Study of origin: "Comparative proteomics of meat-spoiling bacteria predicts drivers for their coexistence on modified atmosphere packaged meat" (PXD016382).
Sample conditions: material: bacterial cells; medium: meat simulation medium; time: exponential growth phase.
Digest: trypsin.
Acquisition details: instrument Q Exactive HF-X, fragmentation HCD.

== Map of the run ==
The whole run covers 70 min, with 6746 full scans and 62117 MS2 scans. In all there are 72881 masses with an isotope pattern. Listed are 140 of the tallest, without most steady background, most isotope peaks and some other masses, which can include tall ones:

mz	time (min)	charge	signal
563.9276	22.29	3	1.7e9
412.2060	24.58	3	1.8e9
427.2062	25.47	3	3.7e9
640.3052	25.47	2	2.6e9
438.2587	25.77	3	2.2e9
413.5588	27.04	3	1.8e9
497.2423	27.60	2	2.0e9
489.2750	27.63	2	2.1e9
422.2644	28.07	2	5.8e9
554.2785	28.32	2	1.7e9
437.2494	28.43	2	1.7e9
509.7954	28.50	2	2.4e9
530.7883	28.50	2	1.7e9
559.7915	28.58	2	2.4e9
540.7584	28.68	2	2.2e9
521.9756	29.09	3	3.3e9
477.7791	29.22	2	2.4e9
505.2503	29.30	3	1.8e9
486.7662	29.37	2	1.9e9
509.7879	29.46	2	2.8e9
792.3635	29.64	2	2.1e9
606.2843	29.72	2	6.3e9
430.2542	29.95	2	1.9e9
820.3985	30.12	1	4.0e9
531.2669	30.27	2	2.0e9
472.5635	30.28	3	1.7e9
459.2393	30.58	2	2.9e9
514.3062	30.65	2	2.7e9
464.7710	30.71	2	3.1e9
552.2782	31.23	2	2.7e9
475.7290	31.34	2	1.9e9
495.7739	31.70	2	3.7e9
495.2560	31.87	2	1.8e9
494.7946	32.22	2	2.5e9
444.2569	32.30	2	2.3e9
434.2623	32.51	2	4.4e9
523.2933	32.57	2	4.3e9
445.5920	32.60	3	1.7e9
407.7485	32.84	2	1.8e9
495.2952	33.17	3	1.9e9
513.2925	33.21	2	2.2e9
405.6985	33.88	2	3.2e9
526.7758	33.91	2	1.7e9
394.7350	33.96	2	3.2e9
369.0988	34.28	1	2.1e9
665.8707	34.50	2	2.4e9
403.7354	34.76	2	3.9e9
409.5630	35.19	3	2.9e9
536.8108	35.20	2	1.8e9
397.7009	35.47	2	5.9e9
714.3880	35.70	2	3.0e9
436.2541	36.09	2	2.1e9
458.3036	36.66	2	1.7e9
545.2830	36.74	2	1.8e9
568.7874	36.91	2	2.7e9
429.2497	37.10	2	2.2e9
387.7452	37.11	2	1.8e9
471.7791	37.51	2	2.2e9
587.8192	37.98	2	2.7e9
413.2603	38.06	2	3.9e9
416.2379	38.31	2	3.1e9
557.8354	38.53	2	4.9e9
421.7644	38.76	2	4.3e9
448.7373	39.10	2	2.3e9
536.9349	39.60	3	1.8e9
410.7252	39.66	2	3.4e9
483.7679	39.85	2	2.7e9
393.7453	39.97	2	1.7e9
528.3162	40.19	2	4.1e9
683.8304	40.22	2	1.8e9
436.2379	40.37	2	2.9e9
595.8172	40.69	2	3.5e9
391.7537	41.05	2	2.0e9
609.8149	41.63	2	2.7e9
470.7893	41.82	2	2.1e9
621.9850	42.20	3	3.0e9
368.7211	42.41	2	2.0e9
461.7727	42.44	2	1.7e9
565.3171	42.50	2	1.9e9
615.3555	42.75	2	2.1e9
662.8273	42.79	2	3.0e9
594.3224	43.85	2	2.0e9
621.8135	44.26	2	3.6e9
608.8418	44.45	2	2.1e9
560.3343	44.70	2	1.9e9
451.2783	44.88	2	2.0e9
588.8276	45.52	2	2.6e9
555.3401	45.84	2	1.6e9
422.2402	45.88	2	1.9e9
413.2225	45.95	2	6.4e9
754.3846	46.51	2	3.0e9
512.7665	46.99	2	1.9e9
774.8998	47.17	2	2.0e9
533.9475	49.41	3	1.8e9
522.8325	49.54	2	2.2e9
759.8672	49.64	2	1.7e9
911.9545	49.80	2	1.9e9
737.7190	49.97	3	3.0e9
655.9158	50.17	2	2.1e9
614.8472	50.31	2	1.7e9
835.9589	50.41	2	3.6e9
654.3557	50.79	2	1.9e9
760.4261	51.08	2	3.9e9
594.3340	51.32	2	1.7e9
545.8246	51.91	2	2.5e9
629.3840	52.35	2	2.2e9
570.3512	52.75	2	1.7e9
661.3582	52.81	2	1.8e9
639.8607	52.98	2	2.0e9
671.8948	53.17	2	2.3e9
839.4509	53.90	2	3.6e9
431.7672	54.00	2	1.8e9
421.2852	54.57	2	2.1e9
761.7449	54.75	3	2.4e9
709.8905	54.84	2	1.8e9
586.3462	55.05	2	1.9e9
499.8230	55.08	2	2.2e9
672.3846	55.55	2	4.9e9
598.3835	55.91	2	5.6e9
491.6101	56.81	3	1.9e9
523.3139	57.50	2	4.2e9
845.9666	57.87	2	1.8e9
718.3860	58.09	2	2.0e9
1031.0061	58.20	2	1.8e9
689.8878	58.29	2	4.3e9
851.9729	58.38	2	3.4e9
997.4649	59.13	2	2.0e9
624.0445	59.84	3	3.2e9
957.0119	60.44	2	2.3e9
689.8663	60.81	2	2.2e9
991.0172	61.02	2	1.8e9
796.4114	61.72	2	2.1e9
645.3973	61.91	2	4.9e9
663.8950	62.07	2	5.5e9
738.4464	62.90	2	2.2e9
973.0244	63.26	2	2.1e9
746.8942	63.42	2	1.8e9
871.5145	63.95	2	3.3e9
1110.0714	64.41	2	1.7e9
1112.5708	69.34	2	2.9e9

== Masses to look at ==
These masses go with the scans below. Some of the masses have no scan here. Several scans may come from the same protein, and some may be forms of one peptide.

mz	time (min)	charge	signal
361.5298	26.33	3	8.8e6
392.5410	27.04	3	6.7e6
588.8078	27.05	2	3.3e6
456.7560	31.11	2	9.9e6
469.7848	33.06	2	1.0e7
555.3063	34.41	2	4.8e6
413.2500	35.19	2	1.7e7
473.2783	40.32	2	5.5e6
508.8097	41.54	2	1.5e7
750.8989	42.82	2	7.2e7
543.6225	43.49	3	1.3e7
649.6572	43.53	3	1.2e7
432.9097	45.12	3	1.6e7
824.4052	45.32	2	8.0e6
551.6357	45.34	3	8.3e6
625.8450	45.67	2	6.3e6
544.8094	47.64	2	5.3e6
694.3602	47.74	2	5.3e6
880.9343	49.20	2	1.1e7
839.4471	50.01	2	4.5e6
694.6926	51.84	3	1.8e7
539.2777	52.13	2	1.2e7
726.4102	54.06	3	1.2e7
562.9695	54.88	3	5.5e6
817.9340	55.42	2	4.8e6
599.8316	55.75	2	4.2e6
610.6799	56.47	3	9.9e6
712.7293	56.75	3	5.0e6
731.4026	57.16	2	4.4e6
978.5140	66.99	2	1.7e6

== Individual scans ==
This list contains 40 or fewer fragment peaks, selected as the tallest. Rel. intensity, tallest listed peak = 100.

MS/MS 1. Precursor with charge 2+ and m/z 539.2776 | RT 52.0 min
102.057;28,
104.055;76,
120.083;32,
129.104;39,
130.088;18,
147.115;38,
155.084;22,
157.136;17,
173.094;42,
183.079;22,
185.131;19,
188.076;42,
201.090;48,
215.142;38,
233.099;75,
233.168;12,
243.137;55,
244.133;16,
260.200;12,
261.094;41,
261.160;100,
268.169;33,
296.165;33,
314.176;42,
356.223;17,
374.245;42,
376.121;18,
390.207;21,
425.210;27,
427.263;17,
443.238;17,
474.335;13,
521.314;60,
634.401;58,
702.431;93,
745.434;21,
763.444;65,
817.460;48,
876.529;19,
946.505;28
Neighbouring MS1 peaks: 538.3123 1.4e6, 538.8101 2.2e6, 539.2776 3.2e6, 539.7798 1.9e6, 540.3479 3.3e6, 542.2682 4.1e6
Top hit: MEDPMTLIK
Confidence in the match: 99%
Protein: a variant or close relative of CDP-glycerol glycerophosphotransferase family protein (MX635_10080, A0AAW8RE13)
What each peak is:
702.431: y6
104.055: imm. M
233.099: a2
817.460: y7
261.094: b2
129.104: y1-H2O
147.115: y1
946.505: y8
102.057: imm. E
130.088: y1-NH3
376.121: b3
443.238: internal-PMTL
474.335: y4
260.200: y2
Further peaks fit a co-eluting peptide: EAIELFINK (2+, m/z 538.81): b2 201.090, y2 261.160, b3 314.176, y3 374.245, y4 521.314, y5 634.401, y6 763.444, y7 876.529

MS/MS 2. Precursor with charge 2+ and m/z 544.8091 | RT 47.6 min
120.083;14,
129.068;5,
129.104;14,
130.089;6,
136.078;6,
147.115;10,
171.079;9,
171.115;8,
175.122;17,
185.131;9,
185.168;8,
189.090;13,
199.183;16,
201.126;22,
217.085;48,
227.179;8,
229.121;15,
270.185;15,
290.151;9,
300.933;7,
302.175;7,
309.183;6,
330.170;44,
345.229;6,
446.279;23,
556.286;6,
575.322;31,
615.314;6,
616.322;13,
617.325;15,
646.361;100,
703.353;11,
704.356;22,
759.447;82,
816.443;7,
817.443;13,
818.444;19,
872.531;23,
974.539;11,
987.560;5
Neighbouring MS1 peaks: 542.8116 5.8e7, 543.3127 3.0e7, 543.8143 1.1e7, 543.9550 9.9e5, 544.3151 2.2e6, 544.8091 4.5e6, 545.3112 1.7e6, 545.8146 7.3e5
Top hit: TDILAETGIR
Confidence in the match: 99%
Protein: Heme ABC transporter ATP-binding protein (CKN69_06920, A0A7Z8G5A4)
What each peak is:
646.361: y6
759.447: y7
217.085: b2
330.170: b3
575.322: y5
872.531: y8
446.279: y4
201.126: internal-DI-CO
175.122: y1
199.183: internal-IL-CO
229.121: internal-DI
189.090: a2
185.131: internal-LA
171.115: internal-GI
227.179: internal-IL
302.175: a3
345.229: y3
987.560: y9

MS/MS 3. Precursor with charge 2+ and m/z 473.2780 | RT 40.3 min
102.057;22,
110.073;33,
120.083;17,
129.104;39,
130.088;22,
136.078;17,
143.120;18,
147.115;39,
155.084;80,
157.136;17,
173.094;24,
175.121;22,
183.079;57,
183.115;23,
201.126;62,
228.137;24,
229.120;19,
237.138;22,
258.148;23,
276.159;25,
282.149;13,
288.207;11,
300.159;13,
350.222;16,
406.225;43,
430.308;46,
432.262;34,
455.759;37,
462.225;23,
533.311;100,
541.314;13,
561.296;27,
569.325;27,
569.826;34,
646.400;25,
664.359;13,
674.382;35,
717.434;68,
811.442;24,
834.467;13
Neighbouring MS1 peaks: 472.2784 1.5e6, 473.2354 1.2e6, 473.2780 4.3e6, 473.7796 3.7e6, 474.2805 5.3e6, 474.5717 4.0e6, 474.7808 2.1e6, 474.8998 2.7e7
Top hit: EVAITGLSR
Confidence in the match: 98%
Protein: CDP-glycerol glycerophosphotransferase family protein (MX635_10080, A0AAW8RE13)
What each peak is:
533.311: y5
717.434: y7
201.126: a2
432.262: y4
646.400: y6
258.148: internal-GLS
175.121: y1
102.057: a1
229.120: b2
282.149: b3-H2O
300.159: b3

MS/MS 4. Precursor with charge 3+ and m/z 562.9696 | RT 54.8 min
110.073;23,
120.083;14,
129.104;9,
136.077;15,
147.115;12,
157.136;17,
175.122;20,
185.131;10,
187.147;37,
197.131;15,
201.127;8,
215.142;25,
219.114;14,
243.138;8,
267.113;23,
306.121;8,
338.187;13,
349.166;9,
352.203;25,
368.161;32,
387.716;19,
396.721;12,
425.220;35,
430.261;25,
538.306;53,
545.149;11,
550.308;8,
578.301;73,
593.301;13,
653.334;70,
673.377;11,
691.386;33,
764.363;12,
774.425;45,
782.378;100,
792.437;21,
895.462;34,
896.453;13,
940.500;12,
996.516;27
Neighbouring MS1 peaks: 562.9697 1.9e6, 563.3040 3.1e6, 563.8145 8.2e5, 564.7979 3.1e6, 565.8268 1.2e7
Top hit: HETPLLTLEDLSYR
Confidence in the match: 99%
Protein: Heme ABC transporter ATP-binding protein (CKN69_06920, A0A7Z8G5A4)
What each peak is:
782.378: y6
578.301: b5
653.334: y5
538.306: y4
774.425: b7-H2O
187.147: internal-LT-CO
425.220: y3
895.462: y7
691.386: b6
368.161: b3
996.516: y8
215.142: internal-LT
267.113: b2
110.073: imm. H
792.437: b7
175.122: y1
387.716: b7-H2O++
136.077: imm. Y
197.131: internal-LT-H2O
338.187: y2
764.363: y6-H2O
396.721: b7++
673.377: b6-H2O
243.138: internal-LE
550.308: a5
201.127: internal-LS

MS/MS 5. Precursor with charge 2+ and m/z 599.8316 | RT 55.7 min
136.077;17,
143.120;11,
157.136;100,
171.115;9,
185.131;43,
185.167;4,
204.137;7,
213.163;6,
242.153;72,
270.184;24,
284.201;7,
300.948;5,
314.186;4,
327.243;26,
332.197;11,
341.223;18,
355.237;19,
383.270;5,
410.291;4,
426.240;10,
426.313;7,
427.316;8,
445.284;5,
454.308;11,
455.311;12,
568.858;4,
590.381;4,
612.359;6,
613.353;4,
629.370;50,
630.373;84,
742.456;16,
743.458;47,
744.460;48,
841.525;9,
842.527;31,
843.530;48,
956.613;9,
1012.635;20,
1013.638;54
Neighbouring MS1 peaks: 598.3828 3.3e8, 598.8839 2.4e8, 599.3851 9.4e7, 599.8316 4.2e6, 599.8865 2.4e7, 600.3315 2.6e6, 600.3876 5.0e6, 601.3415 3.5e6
Top hit: YGYDLLIDVK
Confidence in the match: 60%
Could also be: none of these [40%]
Protein: CDP-glycerol glycerophosphotransferase family protein (MX635_10080, A0AAW8RE13), if the peptide is right
What each peak is:
136.077: imm. Y

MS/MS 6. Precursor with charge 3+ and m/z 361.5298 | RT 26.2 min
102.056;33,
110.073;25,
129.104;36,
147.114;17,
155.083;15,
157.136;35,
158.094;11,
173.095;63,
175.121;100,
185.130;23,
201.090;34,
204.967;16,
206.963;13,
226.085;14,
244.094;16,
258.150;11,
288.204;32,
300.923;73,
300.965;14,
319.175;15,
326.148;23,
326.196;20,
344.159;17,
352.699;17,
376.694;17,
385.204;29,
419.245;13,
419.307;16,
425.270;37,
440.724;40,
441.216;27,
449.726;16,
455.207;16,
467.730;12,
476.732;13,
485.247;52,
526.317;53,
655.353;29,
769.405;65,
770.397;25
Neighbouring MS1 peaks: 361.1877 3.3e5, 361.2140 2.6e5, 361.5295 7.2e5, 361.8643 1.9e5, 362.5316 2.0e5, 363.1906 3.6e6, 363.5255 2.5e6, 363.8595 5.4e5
Top hit: IAENETHLR
Confidence in the match: 99%
Protein: Ring-cleaving dioxygenase (CKN69_07160, A0A7Z8G5C0)
What each peak is:
175.121: y1
769.405: y6
173.095: internal-AE-CO
526.317: y4
485.247: y8++
440.724: y7-H2O++
425.270: y3
157.136: a2
201.090: internal-AE
102.056: imm. E
288.204: y2
385.204: y6++
655.353: y5
441.216: y7-NH3++
110.073: imm. H
185.130: b2
376.694: y6-NH3++
449.726: y7++
244.094: internal-EN
319.175: y5-H2O++
226.085: internal-EN-H2O
476.732: y8-NH3++
158.094: y1-NH3

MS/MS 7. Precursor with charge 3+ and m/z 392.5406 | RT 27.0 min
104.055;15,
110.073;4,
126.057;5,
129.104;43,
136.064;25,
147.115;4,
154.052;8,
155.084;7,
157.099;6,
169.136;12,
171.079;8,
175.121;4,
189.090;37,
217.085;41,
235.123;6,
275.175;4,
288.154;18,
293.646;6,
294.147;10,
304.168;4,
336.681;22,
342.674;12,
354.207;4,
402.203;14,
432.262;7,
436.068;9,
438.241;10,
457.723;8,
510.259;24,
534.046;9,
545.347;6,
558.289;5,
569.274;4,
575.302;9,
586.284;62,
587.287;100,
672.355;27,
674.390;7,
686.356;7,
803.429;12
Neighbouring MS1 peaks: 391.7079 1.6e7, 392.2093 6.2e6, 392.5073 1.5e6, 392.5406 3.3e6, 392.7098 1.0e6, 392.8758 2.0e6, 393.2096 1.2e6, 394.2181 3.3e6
Top hit: GVSEEEIKER
Confidence in the match: 99%
Protein: Heme ABC transporter ATP-binding protein (CKN69_06920, A0A7Z8G5A4)
What each peak is:
129.104: a2
510.259: y8++
803.429: y6
674.390: y5
432.262: y3
545.347: y4
157.099: b2
304.168: y2
175.121: y1

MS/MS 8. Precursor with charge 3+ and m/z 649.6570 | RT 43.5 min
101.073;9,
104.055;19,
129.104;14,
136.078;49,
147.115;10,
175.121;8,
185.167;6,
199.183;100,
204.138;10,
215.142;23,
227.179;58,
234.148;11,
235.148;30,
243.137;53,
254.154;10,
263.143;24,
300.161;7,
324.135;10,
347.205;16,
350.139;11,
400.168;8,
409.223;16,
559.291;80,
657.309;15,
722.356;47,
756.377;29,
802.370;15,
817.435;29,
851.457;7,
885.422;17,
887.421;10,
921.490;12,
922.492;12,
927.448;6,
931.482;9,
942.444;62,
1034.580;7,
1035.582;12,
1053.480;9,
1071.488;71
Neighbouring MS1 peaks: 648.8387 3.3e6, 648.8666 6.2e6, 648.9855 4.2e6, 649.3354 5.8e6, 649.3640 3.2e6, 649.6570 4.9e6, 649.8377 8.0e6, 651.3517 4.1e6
Top hit: ADHIGYVMQNPNQMISK with an M+1 precursor
Confidence in the match: 98%
Protein: Heme ABC transporter ATP-binding protein (CKN69_06920, A0A7Z8G5A4)
What each peak is:
136.078: imm. Y
756.377: b7
817.435: y7
104.055: imm. M
409.223: y7++
657.309: b6
129.104: y1-H2O
234.148: y2
887.421: b8
147.115: y1
324.135: b3
101.073: imm. Q
931.482: y8

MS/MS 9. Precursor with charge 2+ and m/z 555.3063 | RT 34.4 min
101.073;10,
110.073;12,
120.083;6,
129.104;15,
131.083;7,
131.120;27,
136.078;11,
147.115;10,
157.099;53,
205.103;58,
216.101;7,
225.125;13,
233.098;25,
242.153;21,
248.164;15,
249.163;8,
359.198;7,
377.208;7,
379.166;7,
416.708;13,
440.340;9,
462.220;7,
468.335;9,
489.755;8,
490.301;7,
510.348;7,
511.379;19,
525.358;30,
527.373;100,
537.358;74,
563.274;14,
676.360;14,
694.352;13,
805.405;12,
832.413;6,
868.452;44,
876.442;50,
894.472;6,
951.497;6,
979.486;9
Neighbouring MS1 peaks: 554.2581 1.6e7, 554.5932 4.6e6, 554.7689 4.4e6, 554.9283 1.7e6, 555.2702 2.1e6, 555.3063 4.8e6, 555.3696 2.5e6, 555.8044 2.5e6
Top hit: LQSYQIETK
Confidence in the match: 90%
Protein: Ring-cleaving dioxygenase (CKN69_07160, A0A7Z8G5C0)
What each peak is:
868.452: y7
242.153: b2
248.164: y2
129.104: y1-H2O
225.125: b2-NH3
136.078: imm. Y
147.115: y1
101.073: imm. Q
979.486: y8-NH3
489.755: y8-H2O++
359.198: y3-H2O
377.208: y3
Further peaks fit a co-eluting peptide: TMAELTGEEK (2+, m/z 554.77): b2 233.098, y5 563.274, y6 676.360, y7 805.405, y8 876.442

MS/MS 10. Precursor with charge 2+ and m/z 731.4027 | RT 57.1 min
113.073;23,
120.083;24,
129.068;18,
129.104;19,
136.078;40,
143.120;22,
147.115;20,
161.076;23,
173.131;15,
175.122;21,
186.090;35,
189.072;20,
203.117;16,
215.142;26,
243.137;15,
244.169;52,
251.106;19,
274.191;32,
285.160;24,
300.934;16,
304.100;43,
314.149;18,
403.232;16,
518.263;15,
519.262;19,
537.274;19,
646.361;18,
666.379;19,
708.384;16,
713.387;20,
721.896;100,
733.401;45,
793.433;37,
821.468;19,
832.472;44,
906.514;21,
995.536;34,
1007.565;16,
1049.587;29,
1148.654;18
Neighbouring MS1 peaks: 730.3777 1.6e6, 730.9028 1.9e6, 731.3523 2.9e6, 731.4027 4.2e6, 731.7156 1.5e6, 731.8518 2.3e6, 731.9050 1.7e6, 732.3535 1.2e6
Top hit: GAGQVEVISFMVPK
Confidence in the match: 99%
Protein: Ring-cleaving dioxygenase (CKN69_07160, A0A7Z8G5C0)
What each peak is:
244.169: y2
186.090: b3
1049.587: y9
120.083: imm. F
285.160: internal-GQV
147.115: y1
821.468: y7
129.104: y1-H2O
1148.654: y10
129.068: b2
314.149: b4
708.384: y6
Further peaks fit a co-eluting peptide: GMDYYVAMEAALK (2+, m/z 731.35): b2 189.072, b3 304.100, y7 733.401, y8 832.472, y9 995.536

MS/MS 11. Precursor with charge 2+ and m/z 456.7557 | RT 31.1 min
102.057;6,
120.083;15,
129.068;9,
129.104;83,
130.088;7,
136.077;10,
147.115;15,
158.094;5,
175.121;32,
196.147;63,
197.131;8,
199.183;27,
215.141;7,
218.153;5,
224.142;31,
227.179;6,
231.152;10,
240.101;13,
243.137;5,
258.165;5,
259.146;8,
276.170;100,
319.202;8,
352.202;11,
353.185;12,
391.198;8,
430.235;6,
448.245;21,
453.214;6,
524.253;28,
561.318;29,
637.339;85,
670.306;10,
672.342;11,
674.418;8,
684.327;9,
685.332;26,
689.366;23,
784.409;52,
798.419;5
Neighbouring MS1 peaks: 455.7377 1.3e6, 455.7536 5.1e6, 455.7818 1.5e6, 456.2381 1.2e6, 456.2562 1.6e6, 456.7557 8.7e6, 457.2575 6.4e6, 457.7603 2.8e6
Top hit: KFIAYDR
Confidence in the match: 99%
Protein: Heme ABC transporter ATP-binding protein (CKN69_06920, A0A7Z8G5A4)
What each peak is:
637.339: y5
784.409: y6
175.121: y1
524.253: y4
448.245: p-NH3++
120.083: imm. F
136.077: imm. Y
259.146: b2-NH3
453.214: y3
258.165: b2-H2O
158.094: y1-NH3

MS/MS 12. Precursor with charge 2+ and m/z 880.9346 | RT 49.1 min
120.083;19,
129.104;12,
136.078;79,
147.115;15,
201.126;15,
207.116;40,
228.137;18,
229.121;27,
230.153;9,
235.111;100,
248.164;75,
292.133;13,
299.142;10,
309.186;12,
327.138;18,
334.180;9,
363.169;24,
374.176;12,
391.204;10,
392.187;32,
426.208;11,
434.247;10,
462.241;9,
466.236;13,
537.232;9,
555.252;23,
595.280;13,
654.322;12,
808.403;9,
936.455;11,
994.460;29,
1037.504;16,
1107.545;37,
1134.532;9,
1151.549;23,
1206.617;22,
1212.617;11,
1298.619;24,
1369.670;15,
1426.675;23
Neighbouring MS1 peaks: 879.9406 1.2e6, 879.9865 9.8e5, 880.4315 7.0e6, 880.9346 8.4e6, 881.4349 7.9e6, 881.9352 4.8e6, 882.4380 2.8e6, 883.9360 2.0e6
Top hit: EVYYVIDPASDAYQK
Confidence in the match: 90%
Protein: CDP-glycerol glycerophosphotransferase family protein (MX635_10080, A0AAW8RE13)
What each peak is:
136.078: imm. Y
1107.545: y10
392.187: b3
994.460: y9
229.121: b2
363.169: internal-AYQ
555.252: b4
1206.617: y11
147.115: y1
201.126: a2
1369.670: y12
654.322: b5
129.104: y1-H2O
374.176: b3-H2O
426.208: internal-VYY

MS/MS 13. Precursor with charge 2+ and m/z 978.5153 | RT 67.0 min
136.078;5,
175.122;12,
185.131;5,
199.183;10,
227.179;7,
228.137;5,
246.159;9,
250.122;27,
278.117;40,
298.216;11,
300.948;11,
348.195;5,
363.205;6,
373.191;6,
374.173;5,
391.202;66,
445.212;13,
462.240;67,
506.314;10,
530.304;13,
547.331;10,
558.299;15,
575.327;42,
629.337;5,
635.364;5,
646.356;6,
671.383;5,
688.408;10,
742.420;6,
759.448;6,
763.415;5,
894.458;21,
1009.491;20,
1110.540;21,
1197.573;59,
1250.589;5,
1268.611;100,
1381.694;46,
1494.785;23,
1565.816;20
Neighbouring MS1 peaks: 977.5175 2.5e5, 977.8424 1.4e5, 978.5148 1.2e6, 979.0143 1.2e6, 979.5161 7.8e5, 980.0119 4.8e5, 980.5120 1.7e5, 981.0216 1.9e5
Top hit: NYLALIASTDMQEFLAR
Confidence in the match: 99%
Protein: CDP-glycerol glycerophosphotransferase family protein (MX635_10080, A0AAW8RE13)
What each peak is:
1268.611: y11
462.240: b4
391.202: b3
1197.573: y10
1381.694: y12
575.327: b5
278.117: b2
250.122: a2
1494.785: y13
1110.540: y9
894.458: y7
1565.816: y14
1009.491: y8
558.299: b5-NH3
445.212: b4-NH3
175.122: y1
298.216: internal-LAL
199.183: internal-LI-CO
547.331: a5
688.408: b6
506.314: y4
246.159: y2
227.179: internal-LI
373.191: b3-H2O
759.448: b7
363.205: a3
742.420: b7-NH3
671.383: b6-NH3
185.131: internal-LA
374.173: b3-NH3
763.415: y6
136.078: imm. Y
635.364: y5
1250.589: y11-H2O
348.195: internal-YLA

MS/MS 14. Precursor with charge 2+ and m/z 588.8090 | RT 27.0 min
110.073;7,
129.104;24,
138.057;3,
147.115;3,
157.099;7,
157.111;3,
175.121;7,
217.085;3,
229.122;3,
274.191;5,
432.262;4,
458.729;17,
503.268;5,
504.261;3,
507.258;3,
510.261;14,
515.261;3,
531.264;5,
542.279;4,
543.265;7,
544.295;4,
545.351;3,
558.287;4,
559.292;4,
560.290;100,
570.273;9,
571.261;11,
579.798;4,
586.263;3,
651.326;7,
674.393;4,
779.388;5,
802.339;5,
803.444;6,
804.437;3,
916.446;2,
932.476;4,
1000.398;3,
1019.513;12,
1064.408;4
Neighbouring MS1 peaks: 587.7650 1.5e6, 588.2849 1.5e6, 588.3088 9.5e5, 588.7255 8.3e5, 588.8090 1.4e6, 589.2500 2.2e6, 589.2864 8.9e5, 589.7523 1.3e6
Top hit: GVSEEEIKER with an M+1 precursor
Confidence in the match: 99%
Protein: Heme ABC transporter ATP-binding protein (CKN69_06920, A0A7Z8G5A4)
What each peak is:
129.104: a2
510.261: y8++
1019.513: y8
157.099: b2
175.121: y1
803.444: y6
674.393: y5
432.262: y3
932.476: y7
579.798: p-NH3++
545.351: y4
157.111: y1-H2O

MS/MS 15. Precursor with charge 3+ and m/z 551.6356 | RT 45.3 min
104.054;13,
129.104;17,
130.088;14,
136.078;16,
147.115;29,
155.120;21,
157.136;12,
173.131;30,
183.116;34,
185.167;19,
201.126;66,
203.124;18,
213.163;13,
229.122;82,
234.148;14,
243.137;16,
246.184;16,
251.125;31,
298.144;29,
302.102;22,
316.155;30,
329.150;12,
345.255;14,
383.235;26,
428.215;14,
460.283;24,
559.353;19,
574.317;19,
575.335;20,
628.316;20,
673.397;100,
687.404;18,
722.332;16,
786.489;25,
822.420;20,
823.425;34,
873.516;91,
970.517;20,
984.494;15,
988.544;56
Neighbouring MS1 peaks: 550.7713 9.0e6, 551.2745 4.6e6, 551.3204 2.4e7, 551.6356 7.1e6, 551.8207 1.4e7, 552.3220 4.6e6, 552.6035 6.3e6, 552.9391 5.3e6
Top hit: QAIELIDQIHQESK with an M+1 precursor
Confidence in the match: 45%
Could also be: none of these [55%]
Protein: Heme ABC transporter ATP-binding protein (CKN69_06920, A0A7Z8G5A4), if the peptide is right
What each peak is:
147.115: y1
628.316: y5
984.494: y8
130.088: y1-NH3
234.148: y2

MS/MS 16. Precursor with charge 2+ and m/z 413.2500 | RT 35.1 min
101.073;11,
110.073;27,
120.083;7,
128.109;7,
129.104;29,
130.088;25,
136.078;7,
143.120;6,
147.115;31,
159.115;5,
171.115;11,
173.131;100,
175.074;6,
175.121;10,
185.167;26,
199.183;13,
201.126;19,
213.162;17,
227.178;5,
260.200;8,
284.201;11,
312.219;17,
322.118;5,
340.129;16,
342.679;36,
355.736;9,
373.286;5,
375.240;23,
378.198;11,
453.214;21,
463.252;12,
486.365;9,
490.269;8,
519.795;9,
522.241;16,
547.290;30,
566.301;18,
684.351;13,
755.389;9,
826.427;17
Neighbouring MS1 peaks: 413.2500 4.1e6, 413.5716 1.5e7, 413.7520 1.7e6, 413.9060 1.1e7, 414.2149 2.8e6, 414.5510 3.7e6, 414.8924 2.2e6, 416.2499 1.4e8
Top hit: DSHLLLK
Confidence in the match: 99%
Protein: CDP-glycerol glycerophosphotransferase family protein (MX635_10080, A0AAW8RE13)
What each peak is:
147.115: y1
129.104: y1-H2O
110.073: imm. H
130.088: y1-NH3
453.214: b4
566.301: b5
312.219: y5++
340.129: b3
355.736: y6++
260.200: y2
175.074: a2
322.118: b3-H2O
373.286: y3

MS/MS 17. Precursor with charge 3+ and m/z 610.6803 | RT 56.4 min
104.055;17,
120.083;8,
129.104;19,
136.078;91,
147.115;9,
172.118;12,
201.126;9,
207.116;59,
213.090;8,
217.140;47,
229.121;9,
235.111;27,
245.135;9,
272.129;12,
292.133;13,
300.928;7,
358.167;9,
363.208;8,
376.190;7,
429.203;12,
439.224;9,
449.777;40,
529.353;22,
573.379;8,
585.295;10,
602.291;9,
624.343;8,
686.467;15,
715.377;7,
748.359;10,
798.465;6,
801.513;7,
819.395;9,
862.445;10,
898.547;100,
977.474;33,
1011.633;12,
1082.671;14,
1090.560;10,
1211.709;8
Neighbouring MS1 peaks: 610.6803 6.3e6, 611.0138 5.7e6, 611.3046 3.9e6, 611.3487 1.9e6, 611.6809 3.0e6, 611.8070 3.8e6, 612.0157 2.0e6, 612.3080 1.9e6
Top hit: YAGVDLEALPDLANLKK
Confidence in the match: 99%
Protein: Heme ABC transporter ATP-binding protein (CKN69_06920, A0A7Z8G5A4)
What each peak is:
898.547: y8
136.078: imm. Y
207.116: a2
449.777: y8++
235.111: b2
129.104: y1-H2O
686.467: y6
1082.671: y10
292.133: b3
429.203: internal-DLEA
1011.633: y9
272.129: internal-GVD
748.359: b7
147.115: y1
819.395: b8
201.126: internal-DL-CO
229.121: internal-DL
358.167: internal-DLE
213.090: internal-PD
1211.709: y11
573.379: y5
624.343: internal-PDLANL
798.465: y15++

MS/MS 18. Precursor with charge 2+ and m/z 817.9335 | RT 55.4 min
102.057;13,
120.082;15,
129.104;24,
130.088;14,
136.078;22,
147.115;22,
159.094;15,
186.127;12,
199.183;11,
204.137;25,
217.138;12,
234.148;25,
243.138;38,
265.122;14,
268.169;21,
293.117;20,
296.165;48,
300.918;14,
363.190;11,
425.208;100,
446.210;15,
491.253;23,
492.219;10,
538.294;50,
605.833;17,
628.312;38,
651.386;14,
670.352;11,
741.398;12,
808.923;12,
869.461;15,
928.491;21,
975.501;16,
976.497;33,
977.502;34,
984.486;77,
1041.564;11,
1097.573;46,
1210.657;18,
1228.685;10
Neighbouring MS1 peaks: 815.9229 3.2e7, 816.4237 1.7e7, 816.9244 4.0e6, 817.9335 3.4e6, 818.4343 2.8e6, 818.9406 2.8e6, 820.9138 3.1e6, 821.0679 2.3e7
Top hit: (pyro)-QAIELIDQIHQESK
Confidence in the match: 99%
Protein: Heme ABC transporter ATP-binding protein (CKN69_06920, A0A7Z8G5A4)
What each peak is:
425.208: b4
984.486: y8
538.294: b5
296.165: b3
1097.573: y9
628.312: y5
243.138: internal-IE
234.148: y2
129.104: y1-H2O
491.253: y4
147.115: y1
268.169: a3
1210.657: y10
605.833: y10++
869.461: y7
130.088: y1-NH3
651.386: b6
102.057: imm. E
808.923: p-H2O++
741.398: y6
670.352: y11++
363.190: y3

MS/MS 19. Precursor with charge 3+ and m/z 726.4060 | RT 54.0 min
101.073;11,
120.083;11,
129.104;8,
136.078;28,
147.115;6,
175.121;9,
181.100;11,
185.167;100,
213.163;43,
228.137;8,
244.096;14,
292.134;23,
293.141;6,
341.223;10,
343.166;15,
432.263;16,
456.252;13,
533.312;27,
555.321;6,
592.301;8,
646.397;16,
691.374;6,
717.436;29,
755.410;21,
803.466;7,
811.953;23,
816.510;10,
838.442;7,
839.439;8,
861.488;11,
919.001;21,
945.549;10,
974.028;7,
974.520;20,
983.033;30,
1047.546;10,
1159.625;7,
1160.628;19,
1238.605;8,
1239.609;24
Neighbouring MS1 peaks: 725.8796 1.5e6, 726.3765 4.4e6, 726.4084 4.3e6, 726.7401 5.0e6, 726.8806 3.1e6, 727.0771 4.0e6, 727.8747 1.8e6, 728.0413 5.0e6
Against scan 3, the neutral mass is about 1231.65 Da heavier. The peaks in common include that scan's y1, y4, y5, y6 and y7.
Top hit: LVQDVLGYTDKEVAITGLSR
Confidence in the match: 99%
Protein: CDP-glycerol glycerophosphotransferase family protein (MX635_10080, A0AAW8RE13)
What each peak is:
185.167: a2
213.163: b2
983.033: y18++
717.436: y7
136.078: imm. Y
533.312: y5
811.953: y15++
919.001: y17++
755.410: y14++
974.520: y18-NH3++
432.263: y4
646.397: y6
343.166: internal-VQD
244.096: internal-QD
456.252: b4
101.073: imm. Q
861.488: y16++
816.510: y8
945.549: y9
341.223: b3
175.121: y1
228.137: internal-VQ
974.028: y18-H2O++
555.321: b5

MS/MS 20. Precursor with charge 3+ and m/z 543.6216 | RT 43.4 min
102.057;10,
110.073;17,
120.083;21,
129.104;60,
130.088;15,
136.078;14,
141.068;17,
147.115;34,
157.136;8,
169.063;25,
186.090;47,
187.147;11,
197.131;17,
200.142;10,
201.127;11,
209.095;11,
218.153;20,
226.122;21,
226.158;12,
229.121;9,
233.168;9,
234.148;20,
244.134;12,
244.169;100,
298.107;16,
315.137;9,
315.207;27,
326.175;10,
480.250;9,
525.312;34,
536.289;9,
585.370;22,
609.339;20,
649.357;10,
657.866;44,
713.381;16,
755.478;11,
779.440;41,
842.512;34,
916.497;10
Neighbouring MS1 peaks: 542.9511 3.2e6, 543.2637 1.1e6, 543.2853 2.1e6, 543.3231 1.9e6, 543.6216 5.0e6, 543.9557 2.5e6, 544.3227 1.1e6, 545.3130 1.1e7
Top hit: ANEPSLTHPTFSISK
Confidence in the match: 99%
Protein: CDP-glycerol glycerophosphotransferase family protein (MX635_10080, A0AAW8RE13)
What each peak is:
129.104: y1-H2O
186.090: b2
657.866: y12++
779.440: y7
147.115: y1
169.063: b2-NH3
120.083: imm. F
609.339: y11++
234.148: y2
110.073: imm. H
298.107: b3-NH3
713.381: y13-H2O++
130.088: y1-NH3
102.057: imm. E
916.497: y8
649.357: y12-NH3++
536.289: internal-PSLTH
315.137: b3

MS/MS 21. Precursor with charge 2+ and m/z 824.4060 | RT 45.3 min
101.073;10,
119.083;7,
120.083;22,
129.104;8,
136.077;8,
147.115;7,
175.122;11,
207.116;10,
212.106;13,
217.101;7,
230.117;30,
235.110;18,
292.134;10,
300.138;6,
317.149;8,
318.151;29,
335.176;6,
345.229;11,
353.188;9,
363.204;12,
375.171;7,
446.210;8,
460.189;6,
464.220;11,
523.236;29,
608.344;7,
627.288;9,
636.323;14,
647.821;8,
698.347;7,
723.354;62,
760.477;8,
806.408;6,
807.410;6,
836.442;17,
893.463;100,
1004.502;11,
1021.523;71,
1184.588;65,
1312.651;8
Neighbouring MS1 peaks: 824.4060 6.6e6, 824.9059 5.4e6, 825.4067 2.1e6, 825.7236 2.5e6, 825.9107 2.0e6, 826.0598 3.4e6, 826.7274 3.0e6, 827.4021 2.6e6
Top hit: FSTQYQGLSIC(cam)STR
Confidence in the match: 99%
Protein: CDP-glycerol glycerophosphotransferase family protein (MX635_10080, A0AAW8RE13)
What each peak is:
893.463: y8
1021.523: y9
1184.588: y10
723.354: y6
230.117: internal-TQ
523.236: y4
318.151: b3-H2O
120.083: imm. F
235.110: b2
836.442: y7
636.323: y5
212.106: internal-TQ-H2O
363.204: y3
464.220: b4
1004.502: y9-NH3
175.122: y1
292.134: internal-QY
101.073: imm. Q
207.116: a2
627.288: b5
647.821: y11-H2O++
1312.651: y11
136.077: imm. Y
446.210: b4-H2O
317.149: internal-STQ
217.101: b2-H2O
698.347: y12-H2O++

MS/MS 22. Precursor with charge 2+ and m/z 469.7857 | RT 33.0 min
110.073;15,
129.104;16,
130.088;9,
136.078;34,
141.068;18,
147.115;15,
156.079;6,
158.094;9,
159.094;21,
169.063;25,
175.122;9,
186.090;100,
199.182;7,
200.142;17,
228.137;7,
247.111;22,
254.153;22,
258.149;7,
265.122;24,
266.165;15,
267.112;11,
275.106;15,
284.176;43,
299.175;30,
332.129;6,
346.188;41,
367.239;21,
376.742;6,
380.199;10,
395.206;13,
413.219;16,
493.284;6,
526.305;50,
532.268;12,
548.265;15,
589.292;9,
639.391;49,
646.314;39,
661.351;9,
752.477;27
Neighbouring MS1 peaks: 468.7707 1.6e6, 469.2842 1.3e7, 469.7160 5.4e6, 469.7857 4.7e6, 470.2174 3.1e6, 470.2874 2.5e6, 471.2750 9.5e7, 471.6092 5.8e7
Top hit: ANLLIEHK with an M+1 precursor
Confidence in the match: 99%
Protein: CDP-glycerol glycerophosphotransferase family protein (MX635_10080, A0AAW8RE13)
What each peak is:
186.090: b2
526.305: y4
639.391: y5
284.176: y2
299.175: b3
752.477: y6
169.063: b2-NH3
200.142: internal-NL-CO
129.104: y1-H2O
413.219: y3
266.165: y2-H2O
110.073: imm. H
147.115: y1
395.206: y3-H2O
267.112: internal-EH
380.199: internal-IEH
158.094: a2
130.088: y1-NH3
228.137: internal-NL
493.284: internal-LIEH
376.742: y6++

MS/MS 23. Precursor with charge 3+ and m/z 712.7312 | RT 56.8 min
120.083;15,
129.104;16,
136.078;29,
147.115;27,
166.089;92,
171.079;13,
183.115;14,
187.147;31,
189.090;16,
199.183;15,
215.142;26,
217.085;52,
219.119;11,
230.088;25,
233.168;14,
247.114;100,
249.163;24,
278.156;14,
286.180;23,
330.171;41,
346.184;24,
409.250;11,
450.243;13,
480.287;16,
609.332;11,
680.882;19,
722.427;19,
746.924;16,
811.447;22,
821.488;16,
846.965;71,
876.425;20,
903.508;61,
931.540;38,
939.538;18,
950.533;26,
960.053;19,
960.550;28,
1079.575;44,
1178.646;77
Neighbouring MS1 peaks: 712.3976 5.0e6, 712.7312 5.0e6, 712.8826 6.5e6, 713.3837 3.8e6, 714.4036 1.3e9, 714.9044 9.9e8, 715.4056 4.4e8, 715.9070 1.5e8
Top hit: TDILAETGIREPLYITAMK with an M+1 precursor
Confidence in the match: 90%
Protein: Heme ABC transporter ATP-binding protein (CKN69_06920, A0A7Z8G5A4)
What each peak is:
846.965: y15++
903.508: y16++
217.085: b2
330.171: b3
136.078: imm. Y
960.550: y17++ isotope
147.115: y1
286.180: internal-ITA
811.447: y14++
960.053: y17++
129.104: y1-H2O
189.090: a2
746.924: y13++
278.156: y2
450.243: y4

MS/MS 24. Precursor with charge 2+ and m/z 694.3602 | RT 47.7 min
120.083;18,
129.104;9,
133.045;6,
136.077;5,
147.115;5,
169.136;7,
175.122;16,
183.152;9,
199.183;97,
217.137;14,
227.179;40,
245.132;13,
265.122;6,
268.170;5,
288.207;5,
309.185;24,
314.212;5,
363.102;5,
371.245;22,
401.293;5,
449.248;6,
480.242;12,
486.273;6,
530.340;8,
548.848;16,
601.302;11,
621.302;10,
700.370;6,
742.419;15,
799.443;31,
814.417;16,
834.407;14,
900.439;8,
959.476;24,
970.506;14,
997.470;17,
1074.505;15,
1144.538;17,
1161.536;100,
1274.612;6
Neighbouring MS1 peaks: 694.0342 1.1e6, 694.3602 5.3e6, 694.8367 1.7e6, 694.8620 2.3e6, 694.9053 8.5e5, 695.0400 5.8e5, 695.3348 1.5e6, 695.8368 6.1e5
Top hit: IISDC(cam)GPDELLR
Confidence in the match: 99%
Protein: Heme ABC transporter ATP-binding protein (CKN69_06920, A0A7Z8G5A4)
What each peak is:
1161.536: y10
199.183: a2
227.179: b2
799.443: y7
959.476: y8
175.122: y1
1074.505: y9
742.419: y6
480.242: y8++
530.340: y4
133.045: imm. C(cam)
1274.612: y11
314.212: b3
363.102: internal-SDC(cam)
401.293: y3
288.207: y2

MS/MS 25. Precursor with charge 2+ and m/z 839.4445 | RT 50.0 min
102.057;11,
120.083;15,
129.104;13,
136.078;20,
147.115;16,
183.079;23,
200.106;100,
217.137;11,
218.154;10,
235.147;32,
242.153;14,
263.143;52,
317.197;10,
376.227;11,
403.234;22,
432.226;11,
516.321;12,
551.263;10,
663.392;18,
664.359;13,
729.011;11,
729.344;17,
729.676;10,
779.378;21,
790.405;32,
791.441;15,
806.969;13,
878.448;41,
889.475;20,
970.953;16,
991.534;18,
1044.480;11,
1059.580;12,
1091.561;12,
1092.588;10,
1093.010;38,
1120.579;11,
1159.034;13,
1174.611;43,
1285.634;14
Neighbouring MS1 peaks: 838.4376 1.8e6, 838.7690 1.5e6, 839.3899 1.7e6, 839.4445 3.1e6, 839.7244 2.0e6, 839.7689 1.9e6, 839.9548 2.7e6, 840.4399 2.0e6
Top hit: VYLQN(deam)GIVGLQDETK
Confidence in the match: 99%
Protein: CDP-glycerol glycerophosphotransferase family protein (MX635_10080, A0AAW8RE13)
What each peak is:
263.143: b2
1174.611: y11
790.405: y7
235.147: a2
889.475: y8
136.078: imm. Y
147.115: y1
1285.634: y12-NH3
129.104: y1-H2O
1059.580: y10
376.227: b3
102.057: imm. E

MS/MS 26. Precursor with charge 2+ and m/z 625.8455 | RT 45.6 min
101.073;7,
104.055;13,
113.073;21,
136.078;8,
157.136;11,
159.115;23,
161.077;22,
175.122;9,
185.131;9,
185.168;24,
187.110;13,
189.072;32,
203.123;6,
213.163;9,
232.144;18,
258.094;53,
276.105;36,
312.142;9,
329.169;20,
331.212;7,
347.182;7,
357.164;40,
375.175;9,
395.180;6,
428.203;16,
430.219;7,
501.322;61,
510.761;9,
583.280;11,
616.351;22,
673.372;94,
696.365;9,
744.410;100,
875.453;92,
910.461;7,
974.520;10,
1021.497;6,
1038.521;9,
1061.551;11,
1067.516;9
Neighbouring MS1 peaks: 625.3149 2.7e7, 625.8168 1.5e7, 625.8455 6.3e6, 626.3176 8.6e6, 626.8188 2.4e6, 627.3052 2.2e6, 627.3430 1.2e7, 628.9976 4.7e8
Top hit: LVQDVLGYTDK
Confidence in the match: 90%
Protein: CDP-glycerol glycerophosphotransferase family protein (MX635_10080, A0AAW8RE13)
What each peak is:
185.168: a2
583.280: y5
1038.521: y9
213.163: b2
510.761: y9-H2O++
696.365: y6
136.078: imm. Y
910.461: y8
101.073: imm. Q
1021.497: y9-NH3

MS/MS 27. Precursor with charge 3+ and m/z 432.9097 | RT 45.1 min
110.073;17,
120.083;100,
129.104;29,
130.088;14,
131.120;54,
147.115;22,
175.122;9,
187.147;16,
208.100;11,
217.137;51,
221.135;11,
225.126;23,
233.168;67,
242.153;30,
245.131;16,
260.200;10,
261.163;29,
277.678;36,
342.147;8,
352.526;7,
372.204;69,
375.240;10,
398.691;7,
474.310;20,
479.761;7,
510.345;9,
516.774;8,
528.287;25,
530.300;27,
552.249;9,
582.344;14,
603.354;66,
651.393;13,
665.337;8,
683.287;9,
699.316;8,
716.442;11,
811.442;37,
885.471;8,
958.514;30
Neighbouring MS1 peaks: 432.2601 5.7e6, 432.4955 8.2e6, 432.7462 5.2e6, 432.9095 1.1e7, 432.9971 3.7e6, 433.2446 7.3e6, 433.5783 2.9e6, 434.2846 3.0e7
Top hit: LQPFGEDHLLK
Confidence in the match: 99%
Protein: CDP-glycerol glycerophosphotransferase family protein (MX635_10080, A0AAW8RE13)
What each peak is:
120.083: imm. F
811.442: y7
242.153: b2
958.514: y8
129.104: y1-H2O
528.287: y9++
225.126: b2-NH3
147.115: y1
110.073: imm. H
187.147: y3++
130.088: y1-NH3
260.200: y2
683.287: internal-PFGEDH
510.345: y4
352.526: y9+++
479.761: y8++
Further peaks fit a co-eluting peptide: TRNPIIFAFHPSAQK (4+, m/z 432.50): b3 372.204, y5 530.300, b5 582.344, y8 885.471

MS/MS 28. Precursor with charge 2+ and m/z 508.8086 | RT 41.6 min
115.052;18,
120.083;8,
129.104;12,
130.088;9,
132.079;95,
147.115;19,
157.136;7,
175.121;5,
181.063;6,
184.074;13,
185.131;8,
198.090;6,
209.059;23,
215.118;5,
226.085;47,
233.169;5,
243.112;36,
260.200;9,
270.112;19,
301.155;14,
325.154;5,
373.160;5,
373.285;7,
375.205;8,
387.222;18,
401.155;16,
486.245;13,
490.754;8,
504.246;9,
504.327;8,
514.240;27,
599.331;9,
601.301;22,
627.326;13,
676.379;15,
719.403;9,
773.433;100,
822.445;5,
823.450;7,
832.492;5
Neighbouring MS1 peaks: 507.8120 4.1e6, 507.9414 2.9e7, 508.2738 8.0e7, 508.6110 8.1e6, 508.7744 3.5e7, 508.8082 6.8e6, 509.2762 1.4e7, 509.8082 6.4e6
Top hit: IAISGEIVSK
Confidence in the match: 45%
Could also be: none of these [55%]
Protein: CDP-glycerol glycerophosphotransferase family protein (MX635_10080, A0AAW8RE13), if the peptide is right
What each peak is:
147.115: y1
130.088: y1-NH3
719.403: y7
185.131: b2
157.136: a2
832.492: y8

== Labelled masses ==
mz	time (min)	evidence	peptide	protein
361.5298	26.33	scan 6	IAENETHLR	Ring-cleaving dioxygenase (A0A7Z8G5C0)
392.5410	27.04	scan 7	GVSEEEIKER	Heme ABC transporter ATP-binding protein (A0A7Z8G5A4)
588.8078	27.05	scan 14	GVSEEEIKER with an M+1 precursor	Heme ABC transporter ATP-binding protein (A0A7Z8G5A4)
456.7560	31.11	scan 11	KFIAYDR	Heme ABC transporter ATP-binding protein (A0A7Z8G5A4)
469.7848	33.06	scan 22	ANLLIEHK with an M+1 precursor	CDP-glycerol glycerophosphotransferase family protein (A0AAW8RE13)
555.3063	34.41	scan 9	LQSYQIETK	Ring-cleaving dioxygenase (A0A7Z8G5C0)
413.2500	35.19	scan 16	DSHLLLK	CDP-glycerol glycerophosphotransferase family protein (A0AAW8RE13)
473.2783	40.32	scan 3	EVAITGLSR	CDP-glycerol glycerophosphotransferase family protein (A0AAW8RE13)
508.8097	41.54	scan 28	IAISGEIVSK (only a guess)	CDP-glycerol glycerophosphotransferase family protein (A0AAW8RE13), if the peptide is right
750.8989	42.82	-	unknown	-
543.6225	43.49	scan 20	ANEPSLTHPTFSISK	CDP-glycerol glycerophosphotransferase family protein (A0AAW8RE13)
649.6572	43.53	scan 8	ADHIGYVMQNPNQMISK with an M+1 precursor	Heme ABC transporter ATP-binding protein (A0A7Z8G5A4)
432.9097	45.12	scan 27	LQPFGEDHLLK	CDP-glycerol glycerophosphotransferase family protein (A0AAW8RE13)
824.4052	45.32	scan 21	FSTQYQGLSIC(cam)STR	CDP-glycerol glycerophosphotransferase family protein (A0AAW8RE13)
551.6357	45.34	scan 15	QAIELIDQIHQESK with an M+1 precursor (only a guess)	Heme ABC transporter ATP-binding protein (A0A7Z8G5A4), if the peptide is right
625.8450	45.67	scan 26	LVQDVLGYTDK	CDP-glycerol glycerophosphotransferase family protein (A0AAW8RE13)
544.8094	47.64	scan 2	TDILAETGIR	Heme ABC transporter ATP-binding protein (A0A7Z8G5A4)
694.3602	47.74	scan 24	IISDC(cam)GPDELLR	Heme ABC transporter ATP-binding protein (A0A7Z8G5A4)
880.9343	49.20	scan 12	EVYYVIDPASDAYQK	CDP-glycerol glycerophosphotransferase family protein (A0AAW8RE13)
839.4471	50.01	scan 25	VYLQN(deam)GIVGLQDETK	CDP-glycerol glycerophosphotransferase family protein (A0AAW8RE13)
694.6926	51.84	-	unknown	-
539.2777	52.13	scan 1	MEDPMTLIK	a variant or close relative of CDP-glycerol glycerophosphotransferase family protein (A0AAW8RE13)
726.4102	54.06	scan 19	LVQDVLGYTDKEVAITGLSR	CDP-glycerol glycerophosphotransferase family protein (A0AAW8RE13)
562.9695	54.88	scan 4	HETPLLTLEDLSYR	Heme ABC transporter ATP-binding protein (A0A7Z8G5A4)
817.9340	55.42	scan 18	(pyro)-QAIELIDQIHQESK	Heme ABC transporter ATP-binding protein (A0A7Z8G5A4)
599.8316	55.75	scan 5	YGYDLLIDVK (uncertain)	CDP-glycerol glycerophosphotransferase family protein (A0AAW8RE13), if the peptide is right
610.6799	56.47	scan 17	YAGVDLEALPDLANLKK	Heme ABC transporter ATP-binding protein (A0A7Z8G5A4)
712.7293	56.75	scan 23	TDILAETGIREPLYITAMK with an M+1 precursor	Heme ABC transporter ATP-binding protein (A0A7Z8G5A4)
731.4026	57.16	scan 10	GAGQVEVISFMVPK	Ring-cleaving dioxygenase (A0A7Z8G5C0)
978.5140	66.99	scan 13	NYLALIASTDMQEFLAR	CDP-glycerol glycerophosphotransferase family protein (A0AAW8RE13)

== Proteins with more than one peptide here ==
- Scans 1, 3, 12, 13, 16, 19, 20, 21, 22, 25, 26 and 27: 12 peptides of CDP-glycerol glycerophosphotransferase family protein (MX635_10080, A0AAW8RE13) or of its close relatives. Scans 5 and 28 may belong here too.
- Scans 2, 4, 7, 8, 11, 14, 17, 18, 23 and 24: 9 peptides of Heme ABC transporter ATP-binding protein (CKN69_06920, A0A7Z8G5A4). These scans cover residues 183-196, 225-272, 297-310, 376-392, 407-416 and 558-564 of its 569 residues. Scan 15 may belong here too.
- Scans 6, 9 and 10: 3 peptides of Ring-cleaving dioxygenase (CKN69_07160, A0A7Z8G5C0). These scans cover residues 74-87, 97-105 and 178-186 of its 315 residues.